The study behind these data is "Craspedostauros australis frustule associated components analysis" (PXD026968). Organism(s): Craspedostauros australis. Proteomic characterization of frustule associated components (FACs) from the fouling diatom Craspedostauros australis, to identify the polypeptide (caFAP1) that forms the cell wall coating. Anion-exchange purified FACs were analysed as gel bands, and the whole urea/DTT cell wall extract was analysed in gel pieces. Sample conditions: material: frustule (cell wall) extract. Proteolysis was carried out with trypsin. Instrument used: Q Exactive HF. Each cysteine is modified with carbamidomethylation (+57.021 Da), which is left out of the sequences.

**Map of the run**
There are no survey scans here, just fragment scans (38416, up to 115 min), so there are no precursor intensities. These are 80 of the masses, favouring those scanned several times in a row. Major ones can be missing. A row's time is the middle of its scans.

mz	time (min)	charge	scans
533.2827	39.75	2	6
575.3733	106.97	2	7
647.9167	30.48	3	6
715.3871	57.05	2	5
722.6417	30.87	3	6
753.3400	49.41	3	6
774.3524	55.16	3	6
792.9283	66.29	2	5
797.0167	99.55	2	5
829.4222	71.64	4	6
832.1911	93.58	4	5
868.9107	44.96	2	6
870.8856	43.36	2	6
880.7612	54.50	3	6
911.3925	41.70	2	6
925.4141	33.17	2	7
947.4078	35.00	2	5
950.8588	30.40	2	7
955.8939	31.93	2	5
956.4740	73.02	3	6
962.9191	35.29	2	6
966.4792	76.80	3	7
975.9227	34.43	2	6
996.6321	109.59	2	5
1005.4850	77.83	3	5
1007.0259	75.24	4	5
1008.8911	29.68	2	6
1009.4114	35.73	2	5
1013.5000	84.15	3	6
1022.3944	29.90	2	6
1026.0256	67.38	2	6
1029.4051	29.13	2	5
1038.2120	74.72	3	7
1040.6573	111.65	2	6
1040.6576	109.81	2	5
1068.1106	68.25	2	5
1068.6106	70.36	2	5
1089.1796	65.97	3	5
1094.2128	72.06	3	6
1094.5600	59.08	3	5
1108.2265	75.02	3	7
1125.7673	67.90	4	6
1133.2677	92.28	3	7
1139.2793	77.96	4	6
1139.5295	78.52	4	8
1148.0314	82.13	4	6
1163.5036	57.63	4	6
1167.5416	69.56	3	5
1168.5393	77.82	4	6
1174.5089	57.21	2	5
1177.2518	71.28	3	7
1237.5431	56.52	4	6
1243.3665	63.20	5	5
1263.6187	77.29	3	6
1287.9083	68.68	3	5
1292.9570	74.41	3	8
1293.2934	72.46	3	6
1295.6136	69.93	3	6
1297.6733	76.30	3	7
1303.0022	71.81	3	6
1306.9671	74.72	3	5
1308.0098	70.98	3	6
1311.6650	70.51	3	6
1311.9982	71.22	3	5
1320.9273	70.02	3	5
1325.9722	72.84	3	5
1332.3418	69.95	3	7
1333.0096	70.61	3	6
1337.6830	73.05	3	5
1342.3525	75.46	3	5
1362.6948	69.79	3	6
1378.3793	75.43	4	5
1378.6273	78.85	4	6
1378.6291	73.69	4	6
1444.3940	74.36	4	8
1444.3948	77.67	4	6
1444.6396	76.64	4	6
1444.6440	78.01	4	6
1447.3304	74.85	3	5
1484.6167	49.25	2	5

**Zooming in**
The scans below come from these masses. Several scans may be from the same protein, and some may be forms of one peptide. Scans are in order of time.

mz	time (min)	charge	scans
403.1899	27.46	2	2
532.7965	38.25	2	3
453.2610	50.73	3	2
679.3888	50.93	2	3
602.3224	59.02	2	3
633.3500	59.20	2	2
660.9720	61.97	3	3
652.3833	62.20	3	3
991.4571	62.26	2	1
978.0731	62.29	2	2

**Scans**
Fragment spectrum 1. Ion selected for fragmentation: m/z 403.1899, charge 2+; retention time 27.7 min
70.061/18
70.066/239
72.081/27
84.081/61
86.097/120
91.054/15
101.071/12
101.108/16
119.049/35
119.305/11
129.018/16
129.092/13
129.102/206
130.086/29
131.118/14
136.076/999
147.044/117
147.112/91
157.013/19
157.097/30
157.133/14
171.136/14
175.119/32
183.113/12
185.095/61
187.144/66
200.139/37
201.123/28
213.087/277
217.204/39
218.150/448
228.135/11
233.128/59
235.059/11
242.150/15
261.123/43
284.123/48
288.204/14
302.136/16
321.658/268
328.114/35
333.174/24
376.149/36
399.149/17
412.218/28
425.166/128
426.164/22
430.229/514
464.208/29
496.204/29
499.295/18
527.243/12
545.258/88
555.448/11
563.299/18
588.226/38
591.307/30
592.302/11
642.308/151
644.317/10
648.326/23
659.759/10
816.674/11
Proposed sequence: YPDPDAK (0.99)
Source protein: 40S ribosomal protein S4 (CAUS1442_LOCUS13121, A0A7R9ZR30)
Fragment assignments: 70.066 [Imm-P], 84.081 [Imm-K-NH3], 101.108 [Imm-K], 129.102 [y1-H2O], 130.086 [y1-NH3], 136.076 [Imm-Y], 147.112 [y1], 200.139 [y2-H2O], 201.123 [y2-NH3], 213.087 [int(PD)], 218.150 [y2], 233.128 [a2], 261.123 [b2], 284.123 [int(PDA)], 321.658 [y6²⁺], 328.114 [int(DPD)], 333.174 [y3], 376.149 [b3], 399.149 [int(DPDA)], 412.218 [y4-H2O], 425.166 [int(PDPD)], 430.229 [y4], 496.204 [int(PDPDA)], 527.243 [y5-H2O], 545.258 [y5], 588.226 [b5], 642.308 [y6]

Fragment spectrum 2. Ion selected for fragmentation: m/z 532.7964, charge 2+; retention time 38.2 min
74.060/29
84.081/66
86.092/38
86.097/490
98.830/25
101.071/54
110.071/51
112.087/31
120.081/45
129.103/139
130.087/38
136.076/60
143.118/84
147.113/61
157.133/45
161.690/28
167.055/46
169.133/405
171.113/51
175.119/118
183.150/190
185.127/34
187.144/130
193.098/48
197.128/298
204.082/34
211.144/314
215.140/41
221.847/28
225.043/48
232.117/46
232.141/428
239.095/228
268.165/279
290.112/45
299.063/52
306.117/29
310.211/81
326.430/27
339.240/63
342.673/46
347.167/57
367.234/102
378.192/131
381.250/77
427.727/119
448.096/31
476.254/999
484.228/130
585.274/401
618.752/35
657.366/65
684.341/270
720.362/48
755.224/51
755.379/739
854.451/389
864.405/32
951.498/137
Proposed sequence: IPVAVTHDGR (0.99)
Source protein: 40S ribosomal protein S4 (CAUS1442_LOCUS13121, A0A7R9ZR30)
Fragment assignments: 74.060 [Imm-T], 86.097 [Imm-L/I], 110.071 [Imm-H], 112.087 [Imm-R-NH3], 143.118 [int(VA-CO)], 169.133 [int(PV-CO)], 171.113 [int(VA)], 175.119 [y1], 183.150 [a2], 197.128 [int(PV)], 211.144 [b2], 232.141 [y2], 268.165 [int(PVA)], 310.211 [b3], 342.673 [y6²⁺], 347.167 [y3], 367.234 [int(PVAV)], 378.192 [y7²⁺], 381.250 [b4], 427.727 [y8²⁺], 476.254 [y9²⁺], 484.228 [y4], 585.274 [y5], 684.341 [y6], 755.379 [y7], 854.451 [y8], 951.498 [y9]

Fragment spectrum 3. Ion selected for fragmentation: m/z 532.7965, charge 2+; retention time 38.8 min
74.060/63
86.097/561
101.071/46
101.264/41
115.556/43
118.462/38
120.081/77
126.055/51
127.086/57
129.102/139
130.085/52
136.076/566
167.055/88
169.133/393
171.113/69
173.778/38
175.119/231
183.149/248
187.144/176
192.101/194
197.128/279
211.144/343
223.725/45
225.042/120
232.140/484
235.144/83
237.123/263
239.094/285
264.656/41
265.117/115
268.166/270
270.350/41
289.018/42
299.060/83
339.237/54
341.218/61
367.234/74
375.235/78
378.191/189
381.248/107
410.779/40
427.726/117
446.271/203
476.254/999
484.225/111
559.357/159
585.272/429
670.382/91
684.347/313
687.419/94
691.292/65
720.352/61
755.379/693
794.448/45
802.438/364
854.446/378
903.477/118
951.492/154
The same precursor as scan 2. Shared peaks include that scan's y5, y6, y7, y7²⁺, y8, y8²⁺, y9 and y9²⁺.
Proposed sequence: IPVAVTHDGR (0.99)
Source protein: 40S ribosomal protein S4 (CAUS1442_LOCUS13121, A0A7R9ZR30)
Fragment assignments: 74.060 [Imm-T], 86.097 [Imm-L/I], 169.133 [int(PV-CO)], 171.113 [int(VA)], 175.119 [y1], 183.149 [a2], 197.128 [int(PV)], 211.144 [b2], 232.140 [y2], 268.166 [int(PVA)], 367.234 [int(PVAV)], 378.191 [y7²⁺], 381.248 [b4], 427.726 [y8²⁺], 476.254 [y9²⁺], 484.225 [y4], 585.272 [y5], 684.347 [y6], 755.379 [y7], 854.446 [y8], 951.492 [y9]

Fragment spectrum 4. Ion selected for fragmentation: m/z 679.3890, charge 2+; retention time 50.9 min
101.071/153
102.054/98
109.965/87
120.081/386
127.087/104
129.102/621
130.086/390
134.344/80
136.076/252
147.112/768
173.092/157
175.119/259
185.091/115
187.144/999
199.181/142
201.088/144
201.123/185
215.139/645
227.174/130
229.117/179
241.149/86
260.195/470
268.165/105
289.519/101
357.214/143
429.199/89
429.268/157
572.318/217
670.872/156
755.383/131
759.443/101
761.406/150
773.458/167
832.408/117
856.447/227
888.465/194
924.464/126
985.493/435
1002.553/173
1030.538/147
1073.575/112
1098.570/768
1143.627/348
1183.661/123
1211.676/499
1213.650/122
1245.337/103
Proposed sequence: TILQERDELIK (0.99)
Source protein: 40S ribosomal protein S4 (CAUS1442_LOCUS13121, A0A7R9ZR30)
Fragment assignments: 101.071 [Imm-Q], 102.054 [Imm-E], 129.102 [y1-H2O], 130.086 [y1-NH3], 147.112 [y1], 187.144 [a2], 199.181 [int(IL-CO)], 215.139 [b2], 227.174 [int(IL)], 260.195 [y2], 572.318 [y9²⁺], 670.872 [p-NH3²⁺], 773.458 [y6], 856.447 [b7], 985.493 [b8], 1030.538 [y8], 1098.570 [b9], 1143.627 [y9], 1183.661 [a10], 1211.676 [b10]

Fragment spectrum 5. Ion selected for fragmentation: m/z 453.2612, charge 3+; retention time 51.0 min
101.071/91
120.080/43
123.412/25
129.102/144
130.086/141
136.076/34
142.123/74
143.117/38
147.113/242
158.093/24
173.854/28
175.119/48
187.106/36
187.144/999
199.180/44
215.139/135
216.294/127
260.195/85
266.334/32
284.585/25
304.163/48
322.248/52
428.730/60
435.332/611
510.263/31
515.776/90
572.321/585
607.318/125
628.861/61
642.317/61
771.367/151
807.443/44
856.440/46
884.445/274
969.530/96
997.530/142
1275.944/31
The same neutral mass as scan 4, at another charge and at about the same time. The peaks in common include that scan's b2, b7, y1, y2 and y9²⁺.
Proposed sequence: TILQERDELIK (0.99)
Source protein: 40S ribosomal protein S4 (CAUS1442_LOCUS13121, A0A7R9ZR30)
Fragment assignments: 101.071 [Imm-Q], 129.102 [y1-H2O], 130.086 [y1-NH3], 147.113 [y1], 187.144 [y3²⁺], 215.139 [b2], 260.195 [y2], 428.730 [b7²⁺], 515.776 [y8²⁺], 572.321 [y9²⁺], 628.861 [y10²⁺], 856.440 [b7]

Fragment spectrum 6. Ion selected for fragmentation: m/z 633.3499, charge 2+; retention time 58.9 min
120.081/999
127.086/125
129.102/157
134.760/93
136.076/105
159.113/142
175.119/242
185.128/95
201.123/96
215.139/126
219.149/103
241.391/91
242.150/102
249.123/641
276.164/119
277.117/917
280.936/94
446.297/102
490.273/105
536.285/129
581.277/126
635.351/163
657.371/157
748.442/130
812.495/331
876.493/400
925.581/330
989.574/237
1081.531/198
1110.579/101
Proposed sequence: FELGALVM[Oxidation]ITR (0.99)
Source protein: 40S ribosomal protein S4 (CAUS1442_LOCUS13121, A0A7R9ZR30)
Fragment assignments: 120.081 [Imm-F], 175.119 [y1], 185.128 [int(AL)], 215.139 [int(IT)], 242.150 [int(LGA)], 249.123 [a2], 276.164 [y2], 277.117 [b2], 536.285 [y4], 635.351 [y5], 748.442 [y6], 812.495 [y8-CH4SO], 876.493 [y8], 925.581 [y9-CH4SO], 989.574 [y9]

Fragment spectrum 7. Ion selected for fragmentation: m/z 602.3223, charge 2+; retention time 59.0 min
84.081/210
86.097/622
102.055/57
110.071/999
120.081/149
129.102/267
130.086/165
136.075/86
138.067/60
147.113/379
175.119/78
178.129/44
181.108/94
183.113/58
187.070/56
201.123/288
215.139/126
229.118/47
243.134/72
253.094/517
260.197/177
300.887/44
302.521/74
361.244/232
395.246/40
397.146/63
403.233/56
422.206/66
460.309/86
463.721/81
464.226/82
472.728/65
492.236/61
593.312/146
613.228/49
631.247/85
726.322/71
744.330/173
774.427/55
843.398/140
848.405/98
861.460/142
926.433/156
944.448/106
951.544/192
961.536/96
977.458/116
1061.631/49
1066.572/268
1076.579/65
Proposed sequence: HDGSFSIVTIK (0.99)
Source protein: 40S ribosomal protein S4 (CAUS1442_LOCUS13121, A0A7R9ZR30)
Fragment assignments: 84.081 [Imm-K-NH3], 86.097 [Imm-L/I], 110.071 [Imm-H], 120.081 [Imm-F], 129.102 [y1-H2O], 130.086 [y1-NH3], 147.113 [y1], 183.113 [int(SI-H2O)], 201.123 [int(SI)], 215.139 [int(TI)], 253.094 [b2], 260.197 [y2], 361.244 [y3], 395.246 [y7-H2O²⁺], 397.146 [b4], 422.206 [b8²⁺], 460.309 [y4], 463.721 [b9-H2O²⁺], 464.226 [b9-H2O²⁺ 13C], 472.728 [b9²⁺], 593.312 [p-H2O²⁺], 631.247 [b6], 726.322 [b7-H2O], 744.330 [b7], 843.398 [b8], 926.433 [b9-H2O], 944.448 [b9], 951.544 [y9], 1066.572 [y10]

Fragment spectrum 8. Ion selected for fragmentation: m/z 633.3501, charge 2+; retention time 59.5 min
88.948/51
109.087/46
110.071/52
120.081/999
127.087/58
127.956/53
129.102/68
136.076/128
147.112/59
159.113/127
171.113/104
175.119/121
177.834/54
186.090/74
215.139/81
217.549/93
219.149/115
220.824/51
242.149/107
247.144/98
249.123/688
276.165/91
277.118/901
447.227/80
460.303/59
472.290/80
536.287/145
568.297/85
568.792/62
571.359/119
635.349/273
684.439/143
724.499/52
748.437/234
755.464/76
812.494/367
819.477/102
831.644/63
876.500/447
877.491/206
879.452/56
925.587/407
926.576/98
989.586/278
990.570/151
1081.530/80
Same precursor as scan 6. Shared peaks include scan 6's b2, y1, y2, y4, y5, y6, y8 and y9.
Proposed sequence: FELGALVM[Oxidation]ITR (0.99)
Source protein: 40S ribosomal protein S4 (CAUS1442_LOCUS13121, A0A7R9ZR30)
Fragment assignments: 120.081 [Imm-F], 171.113 [int(LG)], 175.119 [y1], 215.139 [int(IT)], 242.149 [int(LGA)], 249.123 [a2], 276.165 [y2], 277.118 [b2], 447.227 [b4], 472.290 [y4-CH4SO], 536.287 [y4], 571.359 [y5-CH4SO], 635.349 [y5], 684.439 [y6-CH4SO], 748.437 [y6], 812.494 [y8-CH4SO], 819.477 [y7], 876.500 [y8], 925.587 [y9-CH4SO], 989.586 [y9]

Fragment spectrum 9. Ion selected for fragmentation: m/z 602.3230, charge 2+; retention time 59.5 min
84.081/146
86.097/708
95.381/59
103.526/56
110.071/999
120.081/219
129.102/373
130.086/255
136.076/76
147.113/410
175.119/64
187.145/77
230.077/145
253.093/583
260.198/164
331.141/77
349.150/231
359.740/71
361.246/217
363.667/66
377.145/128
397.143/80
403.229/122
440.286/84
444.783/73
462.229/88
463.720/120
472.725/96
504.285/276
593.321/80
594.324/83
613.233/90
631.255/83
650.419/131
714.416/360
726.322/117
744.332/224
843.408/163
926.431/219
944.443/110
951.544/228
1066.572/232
Same precursor as scan 7. Recurring here: scan 7's b8, b9, b9²⁺, y1, y2, y3, y9 and y10.
Proposed sequence: HDGSFSIVTIK (0.99)
Source protein: 40S ribosomal protein S4 (CAUS1442_LOCUS13121, A0A7R9ZR30)
Fragment assignments: 84.081 [Imm-K-NH3], 86.097 [Imm-L/I], 110.071 [Imm-H], 120.081 [Imm-F], 129.102 [y1-H2O], 130.086 [y1-NH3], 147.113 [y1], 253.093 [b2], 260.198 [y2], 361.246 [y3], 363.667 [b7-H2O²⁺], 397.143 [b4], 463.720 [b9-H2O²⁺], 472.725 [b9²⁺], 593.321 [p-H2O²⁺], 613.233 [b6-H2O], 631.255 [b6], 726.322 [b7-H2O], 744.332 [b7], 843.408 [b8], 926.431 [b9-H2O], 944.443 [b9], 951.544 [y9], 1066.572 [y10]

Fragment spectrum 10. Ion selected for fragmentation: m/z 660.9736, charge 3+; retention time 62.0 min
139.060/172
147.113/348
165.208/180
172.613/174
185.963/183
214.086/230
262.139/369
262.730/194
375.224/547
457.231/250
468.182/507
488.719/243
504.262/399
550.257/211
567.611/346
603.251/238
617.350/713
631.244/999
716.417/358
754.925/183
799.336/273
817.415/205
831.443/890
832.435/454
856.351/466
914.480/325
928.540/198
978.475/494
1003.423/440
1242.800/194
Proposed sequence: TDHNYPAGFM[Oxidation]DVIELDK (0.99)
Source protein: 40S ribosomal protein S4 (CAUS1442_LOCUS13121, A0A7R9ZR30)
Fragment assignments: 147.113 [y1], 262.139 [y2], 375.224 [y3], 457.231 [int(DVIE)], 468.182 [b4], 504.262 [y4], 603.251 [a5], 617.350 [y5], 631.244 [b5], 716.417 [y6], 799.336 [b7], 831.443 [y7], 856.351 [b8], 914.480 [y8-CH4SO], 978.475 [y8], 1003.423 [b9]

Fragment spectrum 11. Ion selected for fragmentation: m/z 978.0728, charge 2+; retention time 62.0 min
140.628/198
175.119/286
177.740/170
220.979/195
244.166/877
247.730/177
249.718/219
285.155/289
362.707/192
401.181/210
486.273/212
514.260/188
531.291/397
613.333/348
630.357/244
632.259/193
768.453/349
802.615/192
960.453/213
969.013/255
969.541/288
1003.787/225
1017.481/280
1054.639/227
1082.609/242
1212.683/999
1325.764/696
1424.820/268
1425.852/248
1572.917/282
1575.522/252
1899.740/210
Proposed sequence: LGNVFVIGTGTKPQVSLPK (0.90)
Source protein: 40S ribosomal protein S4 (CAUS1442_LOCUS13121, A0A7R9ZR30)
Fragment assignments: 244.166 [y2], 285.155 [b3], 514.260 [b5-NH3], 531.291 [b5], 613.333 [b6-NH3], 630.357 [b6], 768.453 [y7], 969.541 [p-NH3²⁺], 1054.639 [y10], 1212.683 [y12], 1325.764 [y13], 1424.820 [y14]

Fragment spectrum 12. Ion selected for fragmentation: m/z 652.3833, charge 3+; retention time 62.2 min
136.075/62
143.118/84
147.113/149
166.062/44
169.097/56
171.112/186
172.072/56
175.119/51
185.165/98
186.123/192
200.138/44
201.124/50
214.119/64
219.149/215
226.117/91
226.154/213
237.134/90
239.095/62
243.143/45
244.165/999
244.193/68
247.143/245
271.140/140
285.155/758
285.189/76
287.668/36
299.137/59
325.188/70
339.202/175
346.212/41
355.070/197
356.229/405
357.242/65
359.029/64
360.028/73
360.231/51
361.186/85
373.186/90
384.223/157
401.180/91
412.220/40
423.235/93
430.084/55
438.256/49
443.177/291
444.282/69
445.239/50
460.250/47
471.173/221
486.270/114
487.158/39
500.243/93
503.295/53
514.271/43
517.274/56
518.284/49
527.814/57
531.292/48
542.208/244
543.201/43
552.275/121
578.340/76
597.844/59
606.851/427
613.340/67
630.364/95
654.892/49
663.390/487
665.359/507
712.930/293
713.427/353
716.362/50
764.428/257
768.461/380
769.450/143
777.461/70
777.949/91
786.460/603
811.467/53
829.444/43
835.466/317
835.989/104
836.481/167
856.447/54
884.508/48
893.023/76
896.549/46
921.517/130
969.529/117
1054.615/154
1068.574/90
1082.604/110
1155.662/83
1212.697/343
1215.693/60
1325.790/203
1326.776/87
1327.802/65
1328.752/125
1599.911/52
The same neutral mass as scan 11, in a different charge state and at about the same time. Shared peaks include scan 11's b3, b5, b6, y2, y7, y10, y12 and y13.
Proposed sequence: LGNVFVIGTGTKPQVSLPK (0.99)
Source protein: 40S ribosomal protein S4 (CAUS1442_LOCUS13121, A0A7R9ZR30)
Fragment assignments: 143.118 [a2], 147.113 [y1], 171.112 [b2], 172.072 [int(GN)], 186.123 [int(NV-CO)], 201.124 [int(SL)], 214.119 [int(NV)], 219.149 [int(VF-CO)], 226.117 [int(PQ)], 226.154 [y2-H2O], 244.165 [y2], 247.143 [int(VF)], 271.140 [int(GNV)], 285.155 [b3], 325.188 [int(PQV)], 346.212 [int(VFV)], 356.229 [a4], 360.231 [int(FVI)], 361.186 [int(NVF)], 384.223 [b4], 412.220 [int(PQVS)], 444.282 [y4], 503.295 [a5], 514.271 [b5-NH3], 527.814 [y10²⁺], 531.292 [b5], 578.340 [y11²⁺], 597.844 [y12-H2O²⁺], 606.851 [y12²⁺], 613.340 [b6-NH3], 630.364 [b6], 663.390 [y13²⁺], 712.930 [y14²⁺], 713.427 [y14²⁺ 13C], 768.461 [y7], 777.461 [y15-H2O²⁺], 777.949 [y15-NH3²⁺], 786.460 [y15²⁺], 835.989 [y16²⁺], 884.508 [y17-NH3²⁺], 893.023 [y17²⁺], 896.549 [y8], 921.517 [y18²⁺], 1054.615 [y10], 1155.662 [y11], 1212.697 [y12], 1325.790 [y13]

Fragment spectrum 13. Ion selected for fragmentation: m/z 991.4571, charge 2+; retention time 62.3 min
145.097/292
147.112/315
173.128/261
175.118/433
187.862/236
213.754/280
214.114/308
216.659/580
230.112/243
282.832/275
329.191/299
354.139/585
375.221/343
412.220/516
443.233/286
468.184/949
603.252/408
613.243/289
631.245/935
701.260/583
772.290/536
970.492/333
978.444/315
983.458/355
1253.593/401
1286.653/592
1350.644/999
Proposed sequence: TDHNYPAGFM[Oxidation]DVIELDK at M+1 (0.90)
Source protein: 40S ribosomal protein S4 (CAUS1442_LOCUS13121, A0A7R9ZR30)
Fragment assignments: 147.112 [y1], 354.139 [b3], 375.221 [y3], 468.184 [b4], 603.252 [a5], 613.243 [b5-H2O], 631.245 [b5], 1253.593 [y11], 1286.653 [y12-CH4SO], 1350.644 [y12]

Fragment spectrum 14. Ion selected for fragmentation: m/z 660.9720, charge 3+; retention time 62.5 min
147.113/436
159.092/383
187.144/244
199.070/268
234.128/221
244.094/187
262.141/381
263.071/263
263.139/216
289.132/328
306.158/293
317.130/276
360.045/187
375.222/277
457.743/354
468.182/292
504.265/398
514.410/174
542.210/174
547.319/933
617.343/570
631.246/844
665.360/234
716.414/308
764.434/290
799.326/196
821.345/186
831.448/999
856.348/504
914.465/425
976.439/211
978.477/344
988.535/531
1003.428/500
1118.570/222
Same precursor as scan 10. Shared peaks include that scan's y1, y2, y3, y4, y5, y6, y7 and y8.
Proposed sequence: TDHNYPAGFM[Oxidation]DVIELDK (0.99)
Source protein: 40S ribosomal protein S4 (CAUS1442_LOCUS13121, A0A7R9ZR30)
Fragment assignments: 147.113 [y1], 199.070 [b2-H2O], 262.141 [y2], 263.071 [int(M[Oxidation]D)], 375.222 [y3], 468.182 [b4], 504.265 [y4], 617.343 [y5], 631.246 [b5], 716.414 [y6], 799.326 [b7], 831.448 [y7], 856.348 [b8], 978.477 [y8], 1003.428 [b9], 1118.570 [y10-CH4SO]

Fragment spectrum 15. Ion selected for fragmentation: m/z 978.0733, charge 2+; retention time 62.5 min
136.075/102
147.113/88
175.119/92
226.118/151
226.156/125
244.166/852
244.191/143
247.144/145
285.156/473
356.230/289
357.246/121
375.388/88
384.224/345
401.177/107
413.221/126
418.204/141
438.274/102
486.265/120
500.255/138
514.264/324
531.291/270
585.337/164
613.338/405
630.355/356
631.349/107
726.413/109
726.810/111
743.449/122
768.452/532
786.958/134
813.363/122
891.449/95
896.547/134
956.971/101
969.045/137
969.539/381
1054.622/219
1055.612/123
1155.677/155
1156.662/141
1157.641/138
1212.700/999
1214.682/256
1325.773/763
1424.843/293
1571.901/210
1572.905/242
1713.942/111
The same precursor as scan 11. Shared peaks include scan 11's b5, b6, y2, y7, y10, y12, y13 and y14.
Proposed sequence: LGNVFVIGTGTKPQVSLPK (0.99)
Source protein: 40S ribosomal protein S4 (CAUS1442_LOCUS13121, A0A7R9ZR30)
Fragment assignments: 147.113 [y1], 226.118 [int(PQ)], 226.156 [y2-H2O], 244.166 [y2], 247.144 [int(VF)], 285.156 [b3], 356.230 [a4], 357.246 [y3], 384.224 [b4], 418.204 [int(GNVF)], 514.264 [b5-NH3], 531.291 [b5], 585.337 [b12-H2O²⁺], 613.338 [b6-NH3], 630.355 [b6], 726.413 [b7-NH3], 743.449 [b7], 768.452 [y7], 896.547 [y8], 969.045 [p-H2O²⁺], 969.539 [p-NH3²⁺], 1054.622 [y10], 1155.677 [y11], 1212.700 [y12], 1325.773 [y13], 1424.843 [y14], 1571.901 [y15], 1572.905 [y15 13C]

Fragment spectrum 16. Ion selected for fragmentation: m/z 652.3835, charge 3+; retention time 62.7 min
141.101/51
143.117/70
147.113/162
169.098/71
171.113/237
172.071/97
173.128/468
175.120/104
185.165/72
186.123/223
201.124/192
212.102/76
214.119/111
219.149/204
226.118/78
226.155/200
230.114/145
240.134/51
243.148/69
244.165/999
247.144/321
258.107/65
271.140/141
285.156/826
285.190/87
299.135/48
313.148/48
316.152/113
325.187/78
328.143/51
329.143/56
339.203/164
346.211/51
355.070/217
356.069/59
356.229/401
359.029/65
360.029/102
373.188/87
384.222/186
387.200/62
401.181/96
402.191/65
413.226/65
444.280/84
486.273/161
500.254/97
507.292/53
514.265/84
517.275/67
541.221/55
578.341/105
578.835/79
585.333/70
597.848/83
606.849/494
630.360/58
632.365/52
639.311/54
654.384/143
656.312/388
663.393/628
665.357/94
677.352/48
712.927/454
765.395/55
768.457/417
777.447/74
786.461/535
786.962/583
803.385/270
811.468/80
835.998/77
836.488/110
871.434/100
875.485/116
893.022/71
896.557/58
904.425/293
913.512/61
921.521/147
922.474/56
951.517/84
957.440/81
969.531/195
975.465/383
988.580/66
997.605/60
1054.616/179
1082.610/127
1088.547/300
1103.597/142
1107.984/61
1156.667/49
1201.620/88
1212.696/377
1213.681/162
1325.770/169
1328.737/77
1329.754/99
Same precursor as scan 12. Shared peaks include that scan's y12²⁺, y13, y13²⁺, y14²⁺, y15²⁺, y16²⁺, y17²⁺ and y18²⁺.
Proposed sequence: LGNVFVIGTGTKPQVSLPK (0.99)
Source protein: 40S ribosomal protein S4 (CAUS1442_LOCUS13121, A0A7R9ZR30)
Fragment assignments: 143.117 [a2], 147.113 [y1], 171.113 [b2], 172.071 [int(GN)], 173.128 [int(SL-CO)], 186.123 [int(NV-CO)], 201.124 [int(SL)], 214.119 [int(NV)], 219.149 [int(VF-CO)], 226.118 [int(PQ)], 226.155 [y2-H2O], 244.165 [y2], 247.144 [int(VF)], 271.140 [int(GNV)], 285.156 [b3], 325.187 [int(PQV)], 346.211 [int(VFV)], 356.229 [a4], 384.222 [b4], 444.280 [y4], 514.265 [b5-NH3], 578.341 [y11²⁺], 585.333 [b12-H2O²⁺], 597.848 [y12-H2O²⁺], 606.849 [y12²⁺], 630.360 [b6], 654.384 [y6-NH3], 663.393 [y13²⁺], 712.927 [y14²⁺], 768.457 [y7], 786.461 [y15²⁺], 786.962 [y15²⁺ 13C], 835.998 [y16²⁺], 893.022 [y17²⁺], 896.557 [y8], 921.521 [y18²⁺], 997.605 [y9], 1054.616 [y10], 1212.696 [y12], 1325.770 [y13]

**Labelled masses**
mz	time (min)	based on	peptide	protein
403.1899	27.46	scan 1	YPDPDAK	40S ribosomal protein S4 (A0A7R9ZR30)
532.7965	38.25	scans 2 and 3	IPVAVTHDGR	40S ribosomal protein S4 (A0A7R9ZR30)
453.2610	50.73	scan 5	TILQERDELIK	40S ribosomal protein S4 (A0A7R9ZR30)
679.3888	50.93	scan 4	TILQERDELIK	40S ribosomal protein S4 (A0A7R9ZR30)
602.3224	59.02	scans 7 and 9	HDGSFSIVTIK	40S ribosomal protein S4 (A0A7R9ZR30)
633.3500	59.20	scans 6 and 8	FELGALVM[Oxidation]ITR	40S ribosomal protein S4 (A0A7R9ZR30)
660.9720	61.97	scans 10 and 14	TDHNYPAGFM[Oxidation]DVIELDK	40S ribosomal protein S4 (A0A7R9ZR30)
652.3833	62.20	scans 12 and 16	LGNVFVIGTGTKPQVSLPK	40S ribosomal protein S4 (A0A7R9ZR30)
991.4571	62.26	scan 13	TDHNYPAGFM[Oxidation]DVIELDK at M+1	40S ribosomal protein S4 (A0A7R9ZR30)
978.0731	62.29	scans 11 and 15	LGNVFVIGTGTKPQVSLPK	40S ribosomal protein S4 (A0A7R9ZR30)

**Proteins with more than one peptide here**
- Scans 1, 2, 3, 4, 5, 6, 7, 8, 9, 10, 11, 12, 13, 14, 15 and 16: 7 peptides of 40S ribosomal protein S4 (CAUS1442_LOCUS13121, A0A7R9ZR30). These scans cover residues 78-94, 136-145, 149-155, 175-185, 201-211, 222-240 and 247-257 of its 261 residues.